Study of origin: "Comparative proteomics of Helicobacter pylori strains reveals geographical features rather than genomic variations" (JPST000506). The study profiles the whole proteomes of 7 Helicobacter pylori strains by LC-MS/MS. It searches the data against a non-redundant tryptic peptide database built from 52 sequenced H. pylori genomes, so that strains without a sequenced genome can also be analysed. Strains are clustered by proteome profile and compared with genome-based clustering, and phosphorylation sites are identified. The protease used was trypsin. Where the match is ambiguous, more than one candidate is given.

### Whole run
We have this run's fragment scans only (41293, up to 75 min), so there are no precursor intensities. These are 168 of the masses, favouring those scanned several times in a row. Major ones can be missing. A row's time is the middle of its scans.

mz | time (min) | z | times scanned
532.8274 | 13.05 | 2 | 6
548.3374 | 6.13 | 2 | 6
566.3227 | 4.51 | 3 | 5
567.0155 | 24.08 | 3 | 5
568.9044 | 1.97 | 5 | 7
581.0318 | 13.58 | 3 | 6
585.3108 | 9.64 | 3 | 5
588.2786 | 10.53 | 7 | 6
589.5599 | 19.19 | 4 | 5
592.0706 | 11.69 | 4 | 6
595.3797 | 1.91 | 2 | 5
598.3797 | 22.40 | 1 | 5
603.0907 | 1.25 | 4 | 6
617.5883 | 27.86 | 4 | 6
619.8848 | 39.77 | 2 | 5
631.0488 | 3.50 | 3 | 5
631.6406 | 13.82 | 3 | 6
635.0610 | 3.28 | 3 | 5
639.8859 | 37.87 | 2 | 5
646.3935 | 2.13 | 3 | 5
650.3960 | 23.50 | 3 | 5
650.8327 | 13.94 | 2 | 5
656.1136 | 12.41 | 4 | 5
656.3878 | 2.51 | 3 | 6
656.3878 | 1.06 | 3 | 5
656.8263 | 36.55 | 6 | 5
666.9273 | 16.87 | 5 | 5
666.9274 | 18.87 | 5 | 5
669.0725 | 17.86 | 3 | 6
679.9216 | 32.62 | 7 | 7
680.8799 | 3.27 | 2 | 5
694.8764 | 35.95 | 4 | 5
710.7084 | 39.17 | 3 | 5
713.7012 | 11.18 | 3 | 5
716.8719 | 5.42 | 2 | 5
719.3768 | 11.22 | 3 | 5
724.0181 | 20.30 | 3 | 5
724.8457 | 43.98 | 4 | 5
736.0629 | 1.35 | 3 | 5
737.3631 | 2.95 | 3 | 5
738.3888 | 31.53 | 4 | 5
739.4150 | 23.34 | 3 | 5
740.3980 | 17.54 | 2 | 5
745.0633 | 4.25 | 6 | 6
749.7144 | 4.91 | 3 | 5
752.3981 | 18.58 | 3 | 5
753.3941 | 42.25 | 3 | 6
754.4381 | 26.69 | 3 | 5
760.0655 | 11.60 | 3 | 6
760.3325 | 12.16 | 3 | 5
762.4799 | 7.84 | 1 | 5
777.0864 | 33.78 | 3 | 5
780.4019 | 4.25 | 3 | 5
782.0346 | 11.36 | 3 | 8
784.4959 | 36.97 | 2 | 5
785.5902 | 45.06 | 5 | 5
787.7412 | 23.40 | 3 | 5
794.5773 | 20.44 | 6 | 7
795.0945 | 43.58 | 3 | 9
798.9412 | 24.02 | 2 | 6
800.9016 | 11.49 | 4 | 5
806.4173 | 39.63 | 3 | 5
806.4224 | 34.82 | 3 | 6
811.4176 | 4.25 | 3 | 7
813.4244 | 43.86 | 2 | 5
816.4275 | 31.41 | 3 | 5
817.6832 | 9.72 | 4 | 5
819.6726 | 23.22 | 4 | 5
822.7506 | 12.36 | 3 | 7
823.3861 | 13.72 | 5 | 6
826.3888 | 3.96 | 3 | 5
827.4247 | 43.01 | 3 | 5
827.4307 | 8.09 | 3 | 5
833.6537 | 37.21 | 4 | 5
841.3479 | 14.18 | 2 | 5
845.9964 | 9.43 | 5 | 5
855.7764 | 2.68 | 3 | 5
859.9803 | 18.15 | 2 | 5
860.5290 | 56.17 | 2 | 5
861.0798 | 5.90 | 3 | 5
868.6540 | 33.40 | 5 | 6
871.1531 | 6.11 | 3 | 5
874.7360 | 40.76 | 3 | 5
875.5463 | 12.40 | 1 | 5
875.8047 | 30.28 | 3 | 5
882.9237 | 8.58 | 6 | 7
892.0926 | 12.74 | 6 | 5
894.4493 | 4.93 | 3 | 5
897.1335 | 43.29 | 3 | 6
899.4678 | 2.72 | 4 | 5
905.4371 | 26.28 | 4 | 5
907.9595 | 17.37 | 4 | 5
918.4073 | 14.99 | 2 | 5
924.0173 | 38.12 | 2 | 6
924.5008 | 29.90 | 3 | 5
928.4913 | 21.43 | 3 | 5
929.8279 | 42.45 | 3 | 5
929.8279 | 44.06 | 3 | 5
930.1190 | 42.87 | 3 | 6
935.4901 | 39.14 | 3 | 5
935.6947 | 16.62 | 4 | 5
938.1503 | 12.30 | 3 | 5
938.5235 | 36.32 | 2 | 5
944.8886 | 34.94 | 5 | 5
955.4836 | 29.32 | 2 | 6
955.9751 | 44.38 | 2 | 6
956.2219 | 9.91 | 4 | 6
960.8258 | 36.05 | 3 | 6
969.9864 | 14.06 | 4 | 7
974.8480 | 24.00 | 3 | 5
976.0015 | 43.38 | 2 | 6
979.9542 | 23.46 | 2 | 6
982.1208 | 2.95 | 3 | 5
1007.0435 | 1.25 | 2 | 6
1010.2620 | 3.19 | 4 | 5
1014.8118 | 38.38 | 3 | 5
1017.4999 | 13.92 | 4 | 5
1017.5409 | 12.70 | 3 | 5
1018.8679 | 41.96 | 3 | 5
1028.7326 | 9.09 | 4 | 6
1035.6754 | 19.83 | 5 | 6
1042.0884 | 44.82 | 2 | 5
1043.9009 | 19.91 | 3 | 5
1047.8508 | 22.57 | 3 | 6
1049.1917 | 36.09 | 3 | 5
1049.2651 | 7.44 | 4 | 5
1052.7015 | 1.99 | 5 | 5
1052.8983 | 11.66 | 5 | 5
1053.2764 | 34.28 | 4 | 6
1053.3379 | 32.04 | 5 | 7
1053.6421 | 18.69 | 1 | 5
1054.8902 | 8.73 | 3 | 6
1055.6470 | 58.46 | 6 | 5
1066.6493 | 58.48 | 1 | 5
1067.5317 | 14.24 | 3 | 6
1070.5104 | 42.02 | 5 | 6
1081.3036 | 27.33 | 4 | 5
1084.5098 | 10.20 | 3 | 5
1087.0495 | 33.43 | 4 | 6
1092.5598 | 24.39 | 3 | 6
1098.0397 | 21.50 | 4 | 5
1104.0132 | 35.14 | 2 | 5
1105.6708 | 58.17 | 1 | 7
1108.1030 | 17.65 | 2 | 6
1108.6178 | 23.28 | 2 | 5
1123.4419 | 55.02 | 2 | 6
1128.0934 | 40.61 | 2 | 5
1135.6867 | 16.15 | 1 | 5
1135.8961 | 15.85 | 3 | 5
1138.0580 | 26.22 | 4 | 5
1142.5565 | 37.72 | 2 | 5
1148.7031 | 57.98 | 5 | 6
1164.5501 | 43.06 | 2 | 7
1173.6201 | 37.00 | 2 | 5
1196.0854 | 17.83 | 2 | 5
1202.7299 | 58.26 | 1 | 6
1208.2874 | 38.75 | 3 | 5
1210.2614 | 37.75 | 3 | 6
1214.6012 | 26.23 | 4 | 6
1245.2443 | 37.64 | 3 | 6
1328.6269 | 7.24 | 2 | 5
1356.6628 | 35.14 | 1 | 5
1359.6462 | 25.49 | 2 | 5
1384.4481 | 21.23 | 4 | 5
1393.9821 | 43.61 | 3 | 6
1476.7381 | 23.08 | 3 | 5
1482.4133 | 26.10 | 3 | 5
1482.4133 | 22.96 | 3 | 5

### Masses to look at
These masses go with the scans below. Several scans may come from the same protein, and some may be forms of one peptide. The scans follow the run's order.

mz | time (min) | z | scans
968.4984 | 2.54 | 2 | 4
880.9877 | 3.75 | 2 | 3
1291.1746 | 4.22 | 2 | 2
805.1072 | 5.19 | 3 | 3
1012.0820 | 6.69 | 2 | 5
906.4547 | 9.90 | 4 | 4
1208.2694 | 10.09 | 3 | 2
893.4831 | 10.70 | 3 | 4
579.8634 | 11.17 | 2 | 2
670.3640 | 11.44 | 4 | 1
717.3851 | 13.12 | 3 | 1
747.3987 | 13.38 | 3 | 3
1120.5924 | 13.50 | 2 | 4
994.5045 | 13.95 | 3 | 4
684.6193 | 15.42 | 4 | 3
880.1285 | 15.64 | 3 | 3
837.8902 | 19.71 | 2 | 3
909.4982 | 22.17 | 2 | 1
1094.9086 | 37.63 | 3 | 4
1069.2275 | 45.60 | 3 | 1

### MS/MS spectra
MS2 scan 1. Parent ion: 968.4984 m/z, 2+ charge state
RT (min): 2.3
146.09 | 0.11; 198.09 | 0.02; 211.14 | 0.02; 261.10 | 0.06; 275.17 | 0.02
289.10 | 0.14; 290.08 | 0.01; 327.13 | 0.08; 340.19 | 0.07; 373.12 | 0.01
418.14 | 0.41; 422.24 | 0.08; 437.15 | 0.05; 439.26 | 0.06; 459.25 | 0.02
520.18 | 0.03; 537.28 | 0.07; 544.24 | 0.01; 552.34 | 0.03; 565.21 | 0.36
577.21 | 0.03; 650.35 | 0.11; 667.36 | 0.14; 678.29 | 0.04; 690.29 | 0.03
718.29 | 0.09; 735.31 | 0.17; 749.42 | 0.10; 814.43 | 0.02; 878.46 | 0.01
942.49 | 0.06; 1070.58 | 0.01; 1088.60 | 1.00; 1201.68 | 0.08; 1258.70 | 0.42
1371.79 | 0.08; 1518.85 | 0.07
Candidates, best first: {"[Carbamidomethyl]-AC[Carbamidomethyl]EFLGIPLEVLDFQK": "90%"}
From: tRNA-specific 2-thiouridylase MnmA (mnmA, Q9ZJQ0)
Peak assignments: y2 = 275.17 | y3 = 422.24 | y5 = 650.35 | y6 = 749.42 | y7 = 878.46 | y9 = 1088.60 | y10 = 1201.68 | y11 = 1258.70 | y12 = 1371.79 | y13 = 1518.85 | b2 = 289.10 | b3 = 418.14 | b4 = 565.21 | b5 = 678.29 | b6 = 735.31 | y9-H2O = 1070.58 | a2 = 261.10 | int IP = 211.14 | int PLE = 340.19 | int C[Carbamidomethyl]EF = 437.15 | int PLEV = 439.26 | int PLEVL = 552.34 | int PLEVLD = 667.36

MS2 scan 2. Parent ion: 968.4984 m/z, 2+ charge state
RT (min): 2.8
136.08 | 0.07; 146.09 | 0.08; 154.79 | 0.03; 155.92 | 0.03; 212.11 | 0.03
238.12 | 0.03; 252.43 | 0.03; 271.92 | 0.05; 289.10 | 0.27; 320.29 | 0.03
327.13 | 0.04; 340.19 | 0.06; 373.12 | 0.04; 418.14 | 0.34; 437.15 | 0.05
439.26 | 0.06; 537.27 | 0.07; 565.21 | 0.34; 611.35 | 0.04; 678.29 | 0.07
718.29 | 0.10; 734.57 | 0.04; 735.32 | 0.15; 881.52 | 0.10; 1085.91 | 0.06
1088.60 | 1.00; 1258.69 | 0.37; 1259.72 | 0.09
Candidates, best first: {"[Carbamidomethyl]-AC[Carbamidomethyl]EFLGIPLEVLDFQK": "40%"}
From: tRNA-specific 2-thiouridylase MnmA (mnmA, Q9ZJQ0), if the peptide is right
Peak assignments: y4 = 537.27 | y9 = 1088.60 | y11 = 1258.69 | b2 = 289.10 | b3 = 418.14 | b4 = 565.21 | b5 = 678.29 | b6 = 735.32 | int PLE = 340.19

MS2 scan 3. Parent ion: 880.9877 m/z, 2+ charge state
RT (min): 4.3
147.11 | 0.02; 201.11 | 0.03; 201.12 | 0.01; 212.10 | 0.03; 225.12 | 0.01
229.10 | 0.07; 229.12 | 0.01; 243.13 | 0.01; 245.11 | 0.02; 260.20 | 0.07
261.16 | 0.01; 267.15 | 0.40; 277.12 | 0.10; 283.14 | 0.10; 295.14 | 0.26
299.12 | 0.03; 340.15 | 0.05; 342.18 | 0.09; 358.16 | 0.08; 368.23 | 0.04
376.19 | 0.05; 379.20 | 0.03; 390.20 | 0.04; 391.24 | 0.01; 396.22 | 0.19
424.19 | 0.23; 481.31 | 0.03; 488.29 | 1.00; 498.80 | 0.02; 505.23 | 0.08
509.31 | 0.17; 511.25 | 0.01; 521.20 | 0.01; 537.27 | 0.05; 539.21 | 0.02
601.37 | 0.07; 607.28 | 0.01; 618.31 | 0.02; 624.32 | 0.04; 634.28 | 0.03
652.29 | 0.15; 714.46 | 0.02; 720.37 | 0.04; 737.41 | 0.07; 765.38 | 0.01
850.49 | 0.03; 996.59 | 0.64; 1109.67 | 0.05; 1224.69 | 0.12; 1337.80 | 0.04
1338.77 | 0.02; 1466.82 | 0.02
Candidates, best first: {"FFELDIPNALIPMIK": "99%"}
From: Acid--amine ligase YgiC (ygiC, A0AAD1G4H9)
Peak assignments: y1 = 147.11 | y2 = 260.20 | y3 = 391.24 | y4 = 488.29 | y5 = 601.37 | y6 = 714.46 | y9 = 996.59 | y9^2 = 498.80 | y10 = 1109.67 | y11 = 1224.69 | y12 = 1337.80 | y13 = 1466.82 | b2 = 295.14 | b3 = 424.19 | b4 = 537.27 | b5 = 652.29 | b6 = 765.38 | b5-H2O = 634.28 | a2 = 267.15 | int PM-CO = 201.11 | int LD-CO = 201.12 | int PN = 212.10 | int EL-H2O = 225.12 | int PM = 229.10 | int LD = 229.12 | int EL = 243.13 | int FE = 277.12 | int PNA = 283.14 | int ELD-H2O = 340.15 | int IPM = 342.18 | int ELD = 358.16 | int FEL = 390.20 | int IPNA = 396.22 | int FELD = 505.23 | int PNALI = 509.31

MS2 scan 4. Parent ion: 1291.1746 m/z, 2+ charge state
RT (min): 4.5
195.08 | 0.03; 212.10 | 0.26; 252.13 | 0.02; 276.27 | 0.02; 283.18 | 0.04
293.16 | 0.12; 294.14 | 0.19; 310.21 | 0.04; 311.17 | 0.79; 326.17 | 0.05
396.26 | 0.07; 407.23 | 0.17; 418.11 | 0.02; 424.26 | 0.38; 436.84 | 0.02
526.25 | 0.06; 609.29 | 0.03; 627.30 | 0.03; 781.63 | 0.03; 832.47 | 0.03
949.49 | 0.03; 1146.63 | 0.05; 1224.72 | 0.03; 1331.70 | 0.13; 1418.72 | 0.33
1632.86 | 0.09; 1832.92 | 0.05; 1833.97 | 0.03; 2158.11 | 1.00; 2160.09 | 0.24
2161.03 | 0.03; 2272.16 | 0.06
Candidates, best first: {"NPVLPIDAETLSADEALEC[Carbamidomethyl]VLLAK": "90%"}
From: Biotin synthase (bioB, O25956)
Peak assignments: y7 = 832.47 | y12 = 1331.70 | y13 = 1418.72 | y15 = 1632.86 | y17 = 1832.92 | y20 = 2158.11 | b2 = 212.10 | b3 = 311.17 | b4 = 424.26 | b9 = 949.49 | b2-NH3 = 195.08 | b3-H2O = 293.16 | b3-NH3 = 294.14 | b4-NH3 = 407.23 | a3 = 283.18 | a4 = 396.26 | int PVL = 310.21 | int PID = 326.17 | int PIDAE = 526.25 | int PIDAET = 627.30

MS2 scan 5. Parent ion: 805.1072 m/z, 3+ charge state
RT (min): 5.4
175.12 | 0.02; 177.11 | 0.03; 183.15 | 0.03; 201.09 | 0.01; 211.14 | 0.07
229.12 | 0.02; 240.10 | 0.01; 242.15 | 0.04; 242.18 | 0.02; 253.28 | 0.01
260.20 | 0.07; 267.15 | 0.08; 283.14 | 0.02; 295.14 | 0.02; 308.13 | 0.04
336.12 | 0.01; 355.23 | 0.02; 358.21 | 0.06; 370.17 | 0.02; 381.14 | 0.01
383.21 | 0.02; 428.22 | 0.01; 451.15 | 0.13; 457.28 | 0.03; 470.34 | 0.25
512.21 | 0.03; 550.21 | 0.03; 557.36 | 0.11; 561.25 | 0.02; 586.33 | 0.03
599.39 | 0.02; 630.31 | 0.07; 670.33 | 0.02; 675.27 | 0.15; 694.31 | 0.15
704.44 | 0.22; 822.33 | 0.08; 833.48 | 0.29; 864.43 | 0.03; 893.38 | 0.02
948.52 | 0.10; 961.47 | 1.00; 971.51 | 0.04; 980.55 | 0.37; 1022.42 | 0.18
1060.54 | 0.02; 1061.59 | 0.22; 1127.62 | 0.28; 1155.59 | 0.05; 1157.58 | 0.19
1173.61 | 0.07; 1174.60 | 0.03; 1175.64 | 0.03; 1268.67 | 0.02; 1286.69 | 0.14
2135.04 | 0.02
Candidates, best first: {"KIPLFVESN[Deamidated]GSIFFEFSPILK": "90%"}
From: 7-carboxy-7-deazaguanine synthase (queE, A0AAE7DUR2)
Peak assignments: y2 = 260.20 | y4 = 470.34 | y5 = 557.36 | y6 = 704.44 | y7 = 833.48 | y8 = 980.55 | y9 = 1127.62 | b2 = 242.18 | b5 = 599.39 | b11 = 1173.61 | b12 = 1286.69 | b11-H2O = 1155.59 | b12-H2O = 1268.67 | int PLF = 358.21 | int PLFV = 457.28 | int PLFVE = 586.33

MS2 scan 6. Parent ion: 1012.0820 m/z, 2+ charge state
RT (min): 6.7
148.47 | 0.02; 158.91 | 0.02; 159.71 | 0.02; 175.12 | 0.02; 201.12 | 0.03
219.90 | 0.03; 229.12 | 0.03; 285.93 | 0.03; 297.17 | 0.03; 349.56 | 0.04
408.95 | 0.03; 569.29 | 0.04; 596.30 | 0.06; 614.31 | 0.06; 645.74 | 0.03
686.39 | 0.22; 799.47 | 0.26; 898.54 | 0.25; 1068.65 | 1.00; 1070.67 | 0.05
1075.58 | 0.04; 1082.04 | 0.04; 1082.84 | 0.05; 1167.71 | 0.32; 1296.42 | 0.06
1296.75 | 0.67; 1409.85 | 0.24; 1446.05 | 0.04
Candidates, best first: {"SLVENAIEVGIVIGGGNIIR": "90%"}
From: a variant or close relative of Uridylate kinase (pyrH, P56106)
Peak assignments: y1 = 175.12 | y7 = 686.39 | y8 = 799.47 | y9 = 898.54 | y11 = 1068.65 | y12 = 1167.71 | y13 = 1296.75 | y14 = 1409.85 | b2 = 201.12 | b6 = 614.31 | b6-H2O = 596.30 | int VE = 229.12

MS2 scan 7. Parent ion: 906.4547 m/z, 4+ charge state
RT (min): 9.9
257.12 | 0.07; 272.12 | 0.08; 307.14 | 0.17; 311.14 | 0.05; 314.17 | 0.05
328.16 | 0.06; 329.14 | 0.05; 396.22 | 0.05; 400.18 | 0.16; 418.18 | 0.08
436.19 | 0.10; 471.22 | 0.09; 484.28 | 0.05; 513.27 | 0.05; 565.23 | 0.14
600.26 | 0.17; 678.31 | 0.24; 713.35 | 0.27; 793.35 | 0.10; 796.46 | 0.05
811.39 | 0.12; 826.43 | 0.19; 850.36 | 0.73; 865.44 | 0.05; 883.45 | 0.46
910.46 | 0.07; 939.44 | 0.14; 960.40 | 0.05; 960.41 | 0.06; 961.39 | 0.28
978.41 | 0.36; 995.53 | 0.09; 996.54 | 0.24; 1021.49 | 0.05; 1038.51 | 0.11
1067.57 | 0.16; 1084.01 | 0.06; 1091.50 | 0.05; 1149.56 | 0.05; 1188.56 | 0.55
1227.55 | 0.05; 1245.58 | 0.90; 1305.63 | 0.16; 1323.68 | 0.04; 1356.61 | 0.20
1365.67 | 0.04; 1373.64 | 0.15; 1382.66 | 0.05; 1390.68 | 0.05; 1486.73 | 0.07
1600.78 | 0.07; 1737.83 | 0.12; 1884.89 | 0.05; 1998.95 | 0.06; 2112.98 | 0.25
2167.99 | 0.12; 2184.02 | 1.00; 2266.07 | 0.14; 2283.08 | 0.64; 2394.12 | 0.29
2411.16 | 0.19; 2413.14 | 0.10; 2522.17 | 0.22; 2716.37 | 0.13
Candidates, best first: {"ANAQAEILNLAKQVADNFHSIQGPIQGDLEEC[Carbamidomethyl]K as its M+1 isotope": "40%", "ANAQAEILN[Deamidated]LAKQVADNFHSIQGPIQGDLEEC[Carbamidomethyl]K": "25%", "ANAQAEILNLAKQVADN[Deamidated]FHSIQGPIQGDLEEC[Carbamidomethyl]K": "5%", "ANAQ[Deamidated]AEILNLAKQVADNFHSIQGPIQGDLEEC[Carbamidomethyl]K": "5%"}
From: SabA N-terminal extracellular adhesion domain-containing protein (B0X41_06135, A0AB36KF49), if the peptide is right
Peak assignments for the leading candidate: y2 = 307.14 | y3 = 436.19 | y4 = 565.23 | y5 = 678.31 | y7 = 850.36 | y8 = 978.41 | y9 = 1091.50 | y10 = 1188.56 | y11 = 1245.58 | y12 = 1373.64 | y13 = 1486.73 | b3 = 257.12 | y3-H2O = 418.18 | y8-H2O = 960.41 | y8-NH3 = 961.39 | y12-NH3 = 1356.61 | int QAE-H2O = 311.14 | int AEI = 314.17 | int QAE = 329.14 | int IQGP = 396.22 | int AQAE = 400.18

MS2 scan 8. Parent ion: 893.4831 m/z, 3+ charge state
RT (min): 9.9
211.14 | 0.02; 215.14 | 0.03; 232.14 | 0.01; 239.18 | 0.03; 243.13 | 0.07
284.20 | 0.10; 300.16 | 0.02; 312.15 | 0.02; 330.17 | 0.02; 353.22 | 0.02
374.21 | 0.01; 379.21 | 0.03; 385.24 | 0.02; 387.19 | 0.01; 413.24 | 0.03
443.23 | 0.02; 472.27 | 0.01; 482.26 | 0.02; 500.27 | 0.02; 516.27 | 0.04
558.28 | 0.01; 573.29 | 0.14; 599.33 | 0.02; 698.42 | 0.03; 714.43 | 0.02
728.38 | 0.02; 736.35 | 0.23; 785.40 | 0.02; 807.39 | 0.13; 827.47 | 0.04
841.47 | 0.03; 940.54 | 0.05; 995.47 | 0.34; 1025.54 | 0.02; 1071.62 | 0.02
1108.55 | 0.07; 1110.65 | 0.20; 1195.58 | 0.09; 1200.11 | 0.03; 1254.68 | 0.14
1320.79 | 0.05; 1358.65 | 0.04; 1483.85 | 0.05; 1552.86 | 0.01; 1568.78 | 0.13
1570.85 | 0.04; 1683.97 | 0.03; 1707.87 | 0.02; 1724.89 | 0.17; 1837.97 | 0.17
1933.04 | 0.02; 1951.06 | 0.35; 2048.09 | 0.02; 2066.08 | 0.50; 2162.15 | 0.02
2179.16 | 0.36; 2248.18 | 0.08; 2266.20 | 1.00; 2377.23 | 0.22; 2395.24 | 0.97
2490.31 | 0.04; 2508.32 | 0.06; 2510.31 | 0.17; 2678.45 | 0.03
Candidates, best first: {"GIIESLDLLRPIYSLTSAYGHFGR": "99%"}
From: S-adenosylmethionine synthase (metK, P56460)
Peak assignments: y2 = 232.14 | y3 = 379.21 | y4 = 516.27 | y5 = 573.29 | y6 = 736.35 | y7 = 807.39 | y9 = 995.47 | y10 = 1108.55 | y11 = 1195.58 | y12 = 1358.65 | y14 = 1568.78 | y15 = 1724.89 | y16 = 1837.97 | y17 = 1951.06 | y18 = 2066.08 | y19 = 2179.16 | y20 = 2266.20 | y21 = 2395.24 | y22 = 2508.32 | y22^2 = 1254.68 | b3 = 284.20 | b4 = 413.24 | b5 = 500.27 | b7 = 728.38 | b8 = 841.47 | b10 = 1110.65 | b12 = 1320.79 | b13 = 1483.85 | b15 = 1683.97 | y15-NH3 = 1707.87 | y17-H2O = 1933.04 | y19-NH3 = 2162.15 | y20-H2O = 2248.18 | y21-H2O = 2377.23 | y22-H2O = 2490.31 | b5-H2O = 482.26 | a4 = 385.24 | a5 = 472.27 | int PI = 211.14 | int LT = 215.14 | int IE = 243.13 | int IES-H2O = 312.15 | int IES = 330.17 | int PIY = 374.21

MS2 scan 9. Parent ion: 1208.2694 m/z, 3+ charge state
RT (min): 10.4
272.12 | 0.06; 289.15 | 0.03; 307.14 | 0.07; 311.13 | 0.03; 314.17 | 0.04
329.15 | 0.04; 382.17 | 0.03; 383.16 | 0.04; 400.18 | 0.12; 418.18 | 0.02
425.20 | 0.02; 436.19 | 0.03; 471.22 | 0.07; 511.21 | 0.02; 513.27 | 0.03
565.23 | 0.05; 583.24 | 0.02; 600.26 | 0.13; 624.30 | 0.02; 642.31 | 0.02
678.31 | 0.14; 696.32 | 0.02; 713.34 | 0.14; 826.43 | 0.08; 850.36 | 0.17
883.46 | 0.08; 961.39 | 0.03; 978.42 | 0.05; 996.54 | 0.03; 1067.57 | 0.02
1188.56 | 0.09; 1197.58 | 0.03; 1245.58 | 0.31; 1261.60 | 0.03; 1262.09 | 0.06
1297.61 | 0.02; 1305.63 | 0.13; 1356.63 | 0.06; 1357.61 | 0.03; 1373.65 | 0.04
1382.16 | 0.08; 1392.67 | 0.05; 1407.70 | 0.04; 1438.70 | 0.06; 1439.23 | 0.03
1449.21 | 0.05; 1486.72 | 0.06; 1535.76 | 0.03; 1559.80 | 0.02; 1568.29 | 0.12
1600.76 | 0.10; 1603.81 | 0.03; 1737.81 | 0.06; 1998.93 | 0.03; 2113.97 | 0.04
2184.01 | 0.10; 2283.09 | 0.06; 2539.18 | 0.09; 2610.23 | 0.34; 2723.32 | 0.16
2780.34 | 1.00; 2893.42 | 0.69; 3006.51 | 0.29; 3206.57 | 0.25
Candidates, best first: {"AN[Deamidated]AQAEILNLAKQVADNFHSIQGPIQGDLEEC[Carbamidomethyl]K": "35%", "ANAQAEILN[Deamidated]LAKQVADNFHSIQGPIQGDLEEC[Carbamidomethyl]K": "20%", "ANAQAEILNLAKQVADN[Deamidated]FHSIQGPIQGDLEEC[Carbamidomethyl]K": "10%", "ANAQAEILNLAKQ[Deamidated]VADNFHSIQGPIQGDLEEC[Carbamidomethyl]K": "5%"}
From: SabA N-terminal extracellular adhesion domain-containing protein (B0X41_06135, A0AB36KF49), if the peptide is right
Peak assignments for the leading candidate: y2 = 307.14 | y3 = 436.19 | y4 = 565.23 | y5 = 678.31 | y7 = 850.36 | y8 = 978.42 | y10 = 1188.56 | y11 = 1245.58 | y12 = 1373.65 | y13 = 1486.72 | b16^2 = 826.43 | b17^2 = 883.46 | y3-H2O = 418.18 | y8-NH3 = 961.39 | int QAE-H2O = 311.13 | int AEI = 314.17 | int QAE = 329.15 | int AQAE = 400.18

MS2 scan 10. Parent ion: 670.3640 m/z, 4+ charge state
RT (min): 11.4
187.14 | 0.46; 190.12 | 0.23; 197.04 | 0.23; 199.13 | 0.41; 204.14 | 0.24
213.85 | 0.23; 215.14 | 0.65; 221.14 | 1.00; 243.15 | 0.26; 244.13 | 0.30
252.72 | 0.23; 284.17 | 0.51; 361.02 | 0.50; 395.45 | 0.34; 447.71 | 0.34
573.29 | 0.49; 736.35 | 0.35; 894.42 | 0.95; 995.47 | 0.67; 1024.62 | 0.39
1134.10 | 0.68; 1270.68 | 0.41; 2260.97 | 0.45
Same neutral mass as scan 8, at another charge, but 2 min later. Recurring here: scan 8's y5, y6 and y9.
Candidates, best first: {"GIIESLDLLRPIYSLTSAYGHFGR": "60%"}
From: S-adenosylmethionine synthase (metK, P56460), if the peptide is right
Peak assignments: y5 = 573.29 | y6 = 736.35 | y8 = 894.42 | y8^2 = 447.71 | y9 = 995.47

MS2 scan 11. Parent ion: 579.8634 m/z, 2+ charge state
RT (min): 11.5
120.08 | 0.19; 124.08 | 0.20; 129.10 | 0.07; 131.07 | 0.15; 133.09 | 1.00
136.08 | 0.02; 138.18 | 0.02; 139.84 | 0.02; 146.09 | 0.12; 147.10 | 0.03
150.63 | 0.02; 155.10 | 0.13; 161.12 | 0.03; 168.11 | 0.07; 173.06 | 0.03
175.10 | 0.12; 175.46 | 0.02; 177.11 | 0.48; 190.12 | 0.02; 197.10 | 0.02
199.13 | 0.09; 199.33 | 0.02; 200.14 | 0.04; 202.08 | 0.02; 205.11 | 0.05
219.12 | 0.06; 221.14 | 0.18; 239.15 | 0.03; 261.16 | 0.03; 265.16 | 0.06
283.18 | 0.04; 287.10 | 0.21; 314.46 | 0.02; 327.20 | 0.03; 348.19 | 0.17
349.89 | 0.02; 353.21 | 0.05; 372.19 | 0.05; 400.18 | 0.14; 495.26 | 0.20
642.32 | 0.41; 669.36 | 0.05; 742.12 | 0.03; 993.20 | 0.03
Candidates, best first: no peptide assigned
Part of the spectrum fits: DGNLVIGLSNIFFSNK (3+, m/z 579.98): b2 = 173.06 | y2 = 261.16 | b3 = 287.10 | y3 = 348.19 | b4 = 400.18 | y4 = 495.26 | y5 = 642.32

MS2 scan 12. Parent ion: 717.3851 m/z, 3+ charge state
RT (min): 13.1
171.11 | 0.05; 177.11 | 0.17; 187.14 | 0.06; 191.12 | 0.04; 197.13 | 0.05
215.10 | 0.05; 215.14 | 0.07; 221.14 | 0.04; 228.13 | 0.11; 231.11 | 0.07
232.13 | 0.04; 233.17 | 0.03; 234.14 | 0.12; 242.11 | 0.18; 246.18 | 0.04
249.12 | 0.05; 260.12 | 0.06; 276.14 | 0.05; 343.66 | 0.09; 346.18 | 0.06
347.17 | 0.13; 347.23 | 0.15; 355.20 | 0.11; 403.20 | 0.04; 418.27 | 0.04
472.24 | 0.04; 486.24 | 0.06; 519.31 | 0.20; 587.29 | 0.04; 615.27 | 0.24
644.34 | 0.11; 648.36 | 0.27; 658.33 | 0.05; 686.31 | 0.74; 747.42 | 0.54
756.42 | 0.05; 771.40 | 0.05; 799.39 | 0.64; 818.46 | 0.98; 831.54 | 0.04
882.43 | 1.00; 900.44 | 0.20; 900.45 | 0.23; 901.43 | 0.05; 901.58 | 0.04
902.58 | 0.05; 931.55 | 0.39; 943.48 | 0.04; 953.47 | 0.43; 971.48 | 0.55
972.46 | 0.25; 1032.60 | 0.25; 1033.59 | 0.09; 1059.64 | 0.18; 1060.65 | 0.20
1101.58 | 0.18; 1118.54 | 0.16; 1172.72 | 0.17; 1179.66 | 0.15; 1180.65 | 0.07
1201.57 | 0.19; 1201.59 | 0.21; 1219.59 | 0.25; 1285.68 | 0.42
Candidates, best first: {"REAEEAISAFTLAIETALSK": "90%"}
From: a variant or close relative of DNA-binding protein HU (EGW01_05650, A0A2T6W2C3)
Peak assignments: y2 = 234.14 | y3 = 347.23 | y4 = 418.27 | y5 = 519.31 | y6 = 648.36 | b4 = 486.24 | b5 = 615.27 | b6 = 686.31 | b6^2 = 343.66 | b7 = 799.39 | a7 = 771.40

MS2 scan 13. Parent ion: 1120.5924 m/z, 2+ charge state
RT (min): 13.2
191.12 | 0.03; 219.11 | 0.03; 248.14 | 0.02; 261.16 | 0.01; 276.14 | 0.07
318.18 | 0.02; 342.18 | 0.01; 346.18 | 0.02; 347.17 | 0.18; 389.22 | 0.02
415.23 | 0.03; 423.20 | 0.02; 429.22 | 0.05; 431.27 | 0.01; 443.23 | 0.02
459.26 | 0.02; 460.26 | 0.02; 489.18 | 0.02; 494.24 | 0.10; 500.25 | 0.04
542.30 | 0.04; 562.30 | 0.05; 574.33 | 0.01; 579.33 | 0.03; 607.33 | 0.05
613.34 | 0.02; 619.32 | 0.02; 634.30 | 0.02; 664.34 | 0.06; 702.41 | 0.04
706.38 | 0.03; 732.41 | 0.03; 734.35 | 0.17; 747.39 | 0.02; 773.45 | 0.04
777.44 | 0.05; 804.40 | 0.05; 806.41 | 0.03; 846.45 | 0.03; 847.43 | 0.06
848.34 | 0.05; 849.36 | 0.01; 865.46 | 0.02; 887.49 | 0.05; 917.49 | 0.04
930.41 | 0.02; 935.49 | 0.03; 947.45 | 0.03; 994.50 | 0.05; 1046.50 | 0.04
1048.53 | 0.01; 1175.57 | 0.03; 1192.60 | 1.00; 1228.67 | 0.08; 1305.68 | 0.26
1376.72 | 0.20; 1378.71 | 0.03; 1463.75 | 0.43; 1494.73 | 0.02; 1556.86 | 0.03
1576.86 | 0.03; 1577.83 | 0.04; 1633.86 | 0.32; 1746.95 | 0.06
Candidates, best first: {"AFQFLGLSALPTFIC[Carbamidomethyl]NDVVK": "99%"}
From: NAD(P)H-dependent oxidoreductase (F7218_07480, A0A5M8VN75)
Peak assignments: y6 = 734.35 | y7 = 847.43 | y8 = 994.50 | y10 = 1192.60 | y11 = 1305.68 | y12 = 1376.72 | y13 = 1463.75 | y15 = 1633.86 | y16 = 1746.95 | b2 = 219.11 | b3 = 347.17 | b4 = 494.24 | b5 = 607.33 | b6 = 664.34 | b7 = 777.44 | y10-NH3 = 1175.57 | y16-NH3^2 = 865.46 | b8-H2O = 846.45 | b9-H2O = 917.49 | b12-H2O = 1228.67 | a2 = 191.12 | a5 = 579.33 | int FQ-CO = 248.14 | int FL = 261.16 | int FQ = 276.14 | int FLG = 318.18 | int PTF = 346.18 | int QFL = 389.22 | int FQF = 423.20 | int FLGL = 431.27 | int LPTF = 459.26 | int C[Carbamidomethyl]NDV = 489.18

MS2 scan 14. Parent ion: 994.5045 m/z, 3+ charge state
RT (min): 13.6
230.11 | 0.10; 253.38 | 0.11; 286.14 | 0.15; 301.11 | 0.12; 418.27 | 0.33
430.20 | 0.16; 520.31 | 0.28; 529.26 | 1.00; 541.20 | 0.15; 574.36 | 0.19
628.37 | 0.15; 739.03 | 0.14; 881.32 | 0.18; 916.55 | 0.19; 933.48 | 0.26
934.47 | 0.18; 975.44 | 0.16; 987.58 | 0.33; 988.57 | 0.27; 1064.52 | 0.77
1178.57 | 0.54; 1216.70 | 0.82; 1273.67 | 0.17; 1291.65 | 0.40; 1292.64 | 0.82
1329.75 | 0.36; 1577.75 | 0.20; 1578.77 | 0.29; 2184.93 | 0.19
Candidates, best first: {"[Carbamidomethyl]-KLDTLSYNDALIGDIEVMDDTAISLAK": "30%", "K[Carbamidomethyl]LDTLSYNDALIGDIEVMDDTAISLAK": "5%"}
From: Uridylate kinase (pyrH, P56106), if the peptide is right
Peak assignments for the leading candidate: y4 = 418.27 | y9 = 933.48 | y10 = 1064.52 | y12 = 1292.64 | y15 = 1577.75 | b5 = 628.37 | b10 = 1178.57 | b11 = 1291.65 | int IGD = 286.14 | int NDA = 301.11

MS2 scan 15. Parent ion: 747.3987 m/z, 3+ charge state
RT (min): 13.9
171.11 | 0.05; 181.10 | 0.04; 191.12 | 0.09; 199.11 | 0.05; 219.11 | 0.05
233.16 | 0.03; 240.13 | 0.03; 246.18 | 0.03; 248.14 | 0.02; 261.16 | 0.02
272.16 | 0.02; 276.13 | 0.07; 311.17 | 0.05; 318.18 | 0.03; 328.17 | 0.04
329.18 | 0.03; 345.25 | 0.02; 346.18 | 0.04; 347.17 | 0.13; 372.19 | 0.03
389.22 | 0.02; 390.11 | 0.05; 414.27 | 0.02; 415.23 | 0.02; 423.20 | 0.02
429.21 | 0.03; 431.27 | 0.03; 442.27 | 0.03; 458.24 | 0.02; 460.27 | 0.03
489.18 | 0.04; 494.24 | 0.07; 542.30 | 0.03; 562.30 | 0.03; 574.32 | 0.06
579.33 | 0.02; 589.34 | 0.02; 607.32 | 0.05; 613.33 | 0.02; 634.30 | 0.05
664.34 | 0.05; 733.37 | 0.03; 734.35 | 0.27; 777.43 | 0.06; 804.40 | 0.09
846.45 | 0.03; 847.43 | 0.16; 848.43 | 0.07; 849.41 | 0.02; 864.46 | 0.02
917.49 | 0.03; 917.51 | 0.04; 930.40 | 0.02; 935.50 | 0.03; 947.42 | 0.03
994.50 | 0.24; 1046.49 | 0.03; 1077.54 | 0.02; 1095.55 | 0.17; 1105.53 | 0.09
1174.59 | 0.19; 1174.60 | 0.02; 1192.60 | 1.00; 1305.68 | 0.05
The same neutral mass as scan 13, at another charge. Shared peaks include scan 13's b5, b6, b7, y6, y7, y8, y10 and y11.
Candidates, best first: {"AFQFLGLSALPTFIC[Carbamidomethyl]NDVVK": "99%"}
From: NAD(P)H-dependent oxidoreductase (F7218_07480, A0A5M8VN75)
Peak assignments: y2 = 246.18 | y3 = 345.25 | y5 = 574.32 | y6 = 734.35 | y7 = 847.43 | y8 = 994.50 | y9 = 1095.55 | y10 = 1192.60 | y11 = 1305.68 | b2 = 219.11 | b3 = 347.17 | b4 = 494.24 | b5 = 607.32 | b6 = 664.34 | b7 = 777.43 | b8 = 864.46 | b9 = 935.50 | y4-H2O = 442.27 | y9-H2O = 1077.54 | y10-H2O = 1174.59 | b8-H2O = 846.45 | b9-H2O = 917.49 | a2 = 191.12 | a5 = 579.33 | int LG = 171.11 | int PT-H2O = 181.10 | int PT = 199.11 | int FL-CO = 233.16 | int FQ-CO = 248.14 | int FL = 261.16 | int LSA = 272.16 | int FQ = 276.13 | int FLG = 318.18 | int PTF-H2O = 328.17 | int GLSA = 329.18 | int PTF = 346.18 | int QFL = 389.22 | int C[Carbamidomethyl]ND = 390.11 | int FQF = 423.20 | int FLGL = 431.27 | int C[Carbamidomethyl]NDV = 489.18

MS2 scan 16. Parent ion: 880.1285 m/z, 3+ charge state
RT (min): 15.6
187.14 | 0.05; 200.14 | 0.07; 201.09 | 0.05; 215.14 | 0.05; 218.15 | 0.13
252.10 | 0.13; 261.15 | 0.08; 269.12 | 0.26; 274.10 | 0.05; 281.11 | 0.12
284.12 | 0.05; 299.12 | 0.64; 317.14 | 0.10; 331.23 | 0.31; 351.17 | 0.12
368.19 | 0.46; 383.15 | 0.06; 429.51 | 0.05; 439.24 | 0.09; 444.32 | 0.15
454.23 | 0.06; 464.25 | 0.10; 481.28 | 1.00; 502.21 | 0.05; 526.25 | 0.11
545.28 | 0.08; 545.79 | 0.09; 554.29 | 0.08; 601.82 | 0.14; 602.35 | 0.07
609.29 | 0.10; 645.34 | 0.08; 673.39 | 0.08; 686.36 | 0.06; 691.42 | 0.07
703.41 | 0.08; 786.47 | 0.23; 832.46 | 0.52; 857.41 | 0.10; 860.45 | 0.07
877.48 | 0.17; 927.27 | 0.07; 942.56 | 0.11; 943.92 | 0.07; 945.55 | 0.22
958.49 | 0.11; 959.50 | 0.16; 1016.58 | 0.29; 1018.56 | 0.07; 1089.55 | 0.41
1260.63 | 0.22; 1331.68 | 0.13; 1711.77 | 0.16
Relative to scan 4, this peptide measures about 57.03 Da heavier. Recurring here: scan 4's y7 and y12. Shifted by that mass: scan 4's b2 to 269.12, b3 to 368.19, b4 to 481.28.
Candidates, best first: {"[Carbamidomethyl]-NPVLPIDAETLSADEALEC[Carbamidomethyl]VLLAK": "55%"}
From: Biotin synthase (bioB, O25956), if the peptide is right
Peak assignments: y2 = 218.15 | y3 = 331.23 | y4 = 444.32 | y6 = 703.41 | y7 = 832.46 | y8 = 945.55 | y9 = 1016.58 | y11 = 1260.63 | y12 = 1331.68 | b2 = 269.12 | b3 = 368.19 | b4 = 481.28 | b6 = 691.42 | b8 = 877.48 | y2-H2O = 200.14 | b2-NH3 = 252.10 | b3-NH3 = 351.17 | b4-NH3 = 464.25 | b8-NH3 = 860.45 | b10-H2O = 1089.55 | int TL-CO = 187.14 | int AE = 201.09 | int TL = 215.14 | int SAD = 274.10 | int PIDAE = 526.25

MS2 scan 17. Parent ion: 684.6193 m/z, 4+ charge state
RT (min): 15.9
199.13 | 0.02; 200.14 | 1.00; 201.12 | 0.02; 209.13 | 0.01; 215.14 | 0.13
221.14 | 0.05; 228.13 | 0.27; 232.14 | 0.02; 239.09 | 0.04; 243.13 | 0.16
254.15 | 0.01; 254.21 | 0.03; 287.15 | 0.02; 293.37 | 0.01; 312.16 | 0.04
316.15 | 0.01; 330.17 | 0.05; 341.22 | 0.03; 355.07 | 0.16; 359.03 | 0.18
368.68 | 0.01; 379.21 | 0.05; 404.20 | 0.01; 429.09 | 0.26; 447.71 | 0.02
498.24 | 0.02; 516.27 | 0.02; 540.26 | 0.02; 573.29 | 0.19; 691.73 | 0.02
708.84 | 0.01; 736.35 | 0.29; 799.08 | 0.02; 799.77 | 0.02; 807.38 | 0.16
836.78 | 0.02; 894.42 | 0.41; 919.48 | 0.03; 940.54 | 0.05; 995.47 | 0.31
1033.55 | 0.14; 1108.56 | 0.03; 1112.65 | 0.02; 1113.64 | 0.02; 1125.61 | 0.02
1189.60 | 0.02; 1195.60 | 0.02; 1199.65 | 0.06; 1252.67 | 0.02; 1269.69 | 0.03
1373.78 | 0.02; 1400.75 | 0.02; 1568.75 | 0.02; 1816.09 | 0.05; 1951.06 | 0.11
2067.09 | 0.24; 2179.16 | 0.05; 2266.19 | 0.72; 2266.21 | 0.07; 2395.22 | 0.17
Against scan 8, this peptide measures about 57.02 Da heavier. Recurring here: scan 8's y7, y9, y10, y11, y17, y19, y20 and y21. Shifted by that mass: that scan's b3 to 341.22.
Candidates, best first: {"[Carbamidomethyl]-GIIESLDLLRPIYSLTSAYGHFGR": "65%"}
From: S-adenosylmethionine synthase (metK, P56460), if the peptide is right
Peak assignments: y2 = 232.14 | y3 = 379.21 | y4 = 516.27 | y5 = 573.29 | y5^2 = 287.15 | y6 = 736.35 | y6^2 = 368.68 | y7 = 807.38 | y7^2 = 404.20 | y8 = 894.42 | y8^2 = 447.71 | y9 = 995.47 | y9^2 = 498.24 | y10 = 1108.56 | y11 = 1195.60 | y16^2 = 919.48 | y17 = 1951.06 | y18^2 = 1033.55 | y19 = 2179.16 | y20 = 2266.19 | y21 = 2395.22 | y21^3 = 799.08 | y22^3 = 836.78 | b2 = 228.13 | b3 = 341.22 | b22^2 = 1252.67 | y21-NH3^2 = 1189.60 | a2 = 200.14 | int SL = 201.12 | int LT = 215.14 | int IE = 243.13 | int IES-H2O = 312.16 | int SLD = 316.15 | int IES = 330.17

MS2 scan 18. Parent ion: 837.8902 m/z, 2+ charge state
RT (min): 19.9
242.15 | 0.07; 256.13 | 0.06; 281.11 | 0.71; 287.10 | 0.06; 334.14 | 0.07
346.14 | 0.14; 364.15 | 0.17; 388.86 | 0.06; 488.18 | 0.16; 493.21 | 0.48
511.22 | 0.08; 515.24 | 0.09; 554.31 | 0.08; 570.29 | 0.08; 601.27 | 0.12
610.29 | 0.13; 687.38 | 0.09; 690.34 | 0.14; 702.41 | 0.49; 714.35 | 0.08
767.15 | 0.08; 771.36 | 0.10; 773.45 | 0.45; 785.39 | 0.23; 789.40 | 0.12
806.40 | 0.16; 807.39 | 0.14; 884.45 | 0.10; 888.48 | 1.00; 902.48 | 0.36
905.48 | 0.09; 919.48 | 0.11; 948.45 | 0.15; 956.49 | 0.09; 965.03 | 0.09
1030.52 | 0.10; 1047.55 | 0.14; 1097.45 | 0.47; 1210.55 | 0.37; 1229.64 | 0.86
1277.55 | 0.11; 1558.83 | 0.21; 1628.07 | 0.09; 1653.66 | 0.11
Candidates, best first: {"DFTFVC[Carbamidomethyl]PTEIIAFD": "99%"}
From: 26 kDa antigen (F7218_02555, Q93SI8)
Peak assignments: y2 = 281.11 | y8 = 905.48 | b3 = 364.15 | b4 = 511.22 | b5 = 610.29 | b9 = 1097.45 | b10 = 1210.55 | y3-H2O = 334.14 | b3-H2O = 346.14 | b4-H2O = 493.21 | int C[Carbamidomethyl]PTE = 488.18

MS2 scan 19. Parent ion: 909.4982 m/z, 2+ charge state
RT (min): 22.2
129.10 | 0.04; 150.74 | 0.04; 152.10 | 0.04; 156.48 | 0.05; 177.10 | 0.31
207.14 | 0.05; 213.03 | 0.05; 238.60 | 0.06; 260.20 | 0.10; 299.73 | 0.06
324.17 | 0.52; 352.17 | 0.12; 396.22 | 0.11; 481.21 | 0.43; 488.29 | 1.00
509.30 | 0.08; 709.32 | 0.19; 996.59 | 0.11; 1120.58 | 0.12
Candidates, best first: {"[Carbamidomethyl]-FFELDIPNALIPMIK": "40%"}
From: Acid--amine ligase YgiC (ygiC, A0AAD1G4H9), if the peptide is right
Peak assignments: y2 = 260.20 | y4 = 488.29 | y9 = 996.59 | b2 = 352.17 | b3 = 481.21 | b5 = 709.32 | y1-H2O = 129.10 | a1 = 177.10 | a2 = 324.17 | int IPNA = 396.22 | int PNALI = 509.30

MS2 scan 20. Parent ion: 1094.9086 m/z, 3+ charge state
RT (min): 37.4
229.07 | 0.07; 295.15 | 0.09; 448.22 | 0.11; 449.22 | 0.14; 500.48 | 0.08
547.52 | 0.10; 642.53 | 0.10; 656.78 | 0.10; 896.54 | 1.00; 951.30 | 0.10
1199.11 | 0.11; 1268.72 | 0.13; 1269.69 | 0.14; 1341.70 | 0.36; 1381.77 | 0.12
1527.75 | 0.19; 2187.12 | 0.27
Candidates, best first: {"FFTNDSVLENIPTFYLIDTGVPHLVGFVK": "60%"}
From: Diaminopimelate epimerase (dapF, A0AAE7PEJ7), if the peptide is right
Peak assignments: y8 = 896.54 | y12 = 1268.72 | y13 = 1381.77 | b2 = 295.15

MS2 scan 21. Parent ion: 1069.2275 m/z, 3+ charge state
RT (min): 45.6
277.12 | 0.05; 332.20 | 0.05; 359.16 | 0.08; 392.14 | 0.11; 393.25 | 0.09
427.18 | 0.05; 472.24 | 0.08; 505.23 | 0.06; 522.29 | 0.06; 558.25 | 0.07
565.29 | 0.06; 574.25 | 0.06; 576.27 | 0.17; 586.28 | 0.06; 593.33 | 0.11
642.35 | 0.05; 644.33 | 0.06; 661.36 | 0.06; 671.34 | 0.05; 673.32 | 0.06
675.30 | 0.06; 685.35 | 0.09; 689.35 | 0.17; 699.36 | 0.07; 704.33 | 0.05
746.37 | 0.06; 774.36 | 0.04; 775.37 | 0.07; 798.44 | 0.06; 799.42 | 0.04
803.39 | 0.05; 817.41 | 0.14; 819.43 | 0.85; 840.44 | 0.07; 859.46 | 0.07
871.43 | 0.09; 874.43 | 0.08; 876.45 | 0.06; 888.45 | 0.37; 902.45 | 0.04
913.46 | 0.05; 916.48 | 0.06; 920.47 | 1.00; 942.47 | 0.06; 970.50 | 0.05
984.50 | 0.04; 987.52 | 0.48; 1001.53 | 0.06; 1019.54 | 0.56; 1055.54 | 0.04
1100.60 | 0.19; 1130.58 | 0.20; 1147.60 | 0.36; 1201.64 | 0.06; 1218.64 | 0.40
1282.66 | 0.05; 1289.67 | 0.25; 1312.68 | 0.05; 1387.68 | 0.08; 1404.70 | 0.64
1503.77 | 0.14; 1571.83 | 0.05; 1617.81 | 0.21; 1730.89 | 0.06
Candidates, best first: {"[Carbamidomethyl]-VNDVLNKTNQFLTGSILSVPNPMQYVEK": "20%", "FFNSAQAGIIM[Oxidation]GQKEWVEILKNHPLYR": "15%", "VNDVLNK[Carbamidomethyl]TNQFLTGSILSVPNPMQYVEK": "5%"}
From: Uncharacterized protein (EGM89_01915, A0AB74KP02), if the peptide is right
Peak assignments for the leading candidate: y12 = 1404.70 | b9 = 1055.54 | b18^2 = 1001.53 | y12-NH3 = 1387.68 | b11-H2O = 1312.68 | b21-H2O^2 = 1147.60

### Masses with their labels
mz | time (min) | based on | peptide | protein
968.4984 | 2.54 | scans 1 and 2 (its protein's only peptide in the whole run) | [Carbamidomethyl]-AC[Carbamidomethyl]EFLGIPLEVLDFQK | mnmA (rests on one peptide)
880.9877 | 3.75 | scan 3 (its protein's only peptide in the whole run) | FFELDIPNALIPMIK | ygiC (rests on one peptide)
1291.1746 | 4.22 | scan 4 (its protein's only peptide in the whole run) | NPVLPIDAETLSADEALEC[Carbamidomethyl]VLLAK | bioB (rests on one peptide)
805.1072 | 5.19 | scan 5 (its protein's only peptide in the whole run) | KIPLFVESN[Deamidated]GSIFFEFSPILK | queE (rests on one peptide)
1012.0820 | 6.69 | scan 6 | SLVENAIEVGIVIGGGNIIR | a variant or close relative of pyrH
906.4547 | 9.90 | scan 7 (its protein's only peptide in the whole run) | ANAQAEILNLAKQVADNFHSIQGPIQGDLEEC[Carbamidomethyl]K as its M+1 isotope (only a guess) | SabA N-terminal extracellular adhesion domain-containing protein (A0AB36KF49), if the peptide is right (rests on one peptide)
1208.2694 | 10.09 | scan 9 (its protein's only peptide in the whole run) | AN[Deamidated]AQAEILNLAKQVADNFHSIQGPIQGDLEEC[Carbamidomethyl]K (only a guess) | SabA N-terminal extracellular adhesion domain-containing protein (A0AB36KF49), if the peptide is right (rests on one peptide)
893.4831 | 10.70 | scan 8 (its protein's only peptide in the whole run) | GIIESLDLLRPIYSLTSAYGHFGR | metK (rests on one peptide)
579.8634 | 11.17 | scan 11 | unknown | -
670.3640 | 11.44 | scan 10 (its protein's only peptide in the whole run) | GIIESLDLLRPIYSLTSAYGHFGR (uncertain) | metK, if the peptide is right (rests on one peptide)
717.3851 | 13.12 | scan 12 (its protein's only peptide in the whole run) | REAEEAISAFTLAIETALSK | a variant or close relative of DNA-binding protein HU (A0A2T6W2C3) (rests on one peptide)
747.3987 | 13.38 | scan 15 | AFQFLGLSALPTFIC[Carbamidomethyl]NDVVK | NAD(P)H-dependent oxidoreductase (A0A5M8VN75)
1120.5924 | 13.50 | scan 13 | AFQFLGLSALPTFIC[Carbamidomethyl]NDVVK | NAD(P)H-dependent oxidoreductase (A0A5M8VN75)
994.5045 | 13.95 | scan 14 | [Carbamidomethyl]-KLDTLSYNDALIGDIEVMDDTAISLAK (only a guess) | pyrH, if the peptide is right
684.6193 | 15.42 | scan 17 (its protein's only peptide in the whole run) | [Carbamidomethyl]-GIIESLDLLRPIYSLTSAYGHFGR (uncertain) | metK, if the peptide is right (rests on one peptide)
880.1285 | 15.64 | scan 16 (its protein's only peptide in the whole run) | [Carbamidomethyl]-NPVLPIDAETLSADEALEC[Carbamidomethyl]VLLAK (uncertain) | bioB, if the peptide is right (rests on one peptide)
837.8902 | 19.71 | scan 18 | DFTFVC[Carbamidomethyl]PTEIIAFD | 26 kDa antigen (Q93SI8)
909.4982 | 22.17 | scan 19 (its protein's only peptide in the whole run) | [Carbamidomethyl]-FFELDIPNALIPMIK (only a guess) | ygiC, if the peptide is right (rests on one peptide)
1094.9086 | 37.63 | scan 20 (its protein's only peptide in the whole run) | FFTNDSVLENIPTFYLIDTGVPHLVGFVK (uncertain) | dapF, if the peptide is right (rests on one peptide)
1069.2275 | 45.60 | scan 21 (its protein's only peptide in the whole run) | [Carbamidomethyl]-VNDVLNKTNQFLTGSILSVPNPMQYVEK (only a guess) | Uncharacterized protein (A0AB74KP02), if the peptide is right (rests on one peptide)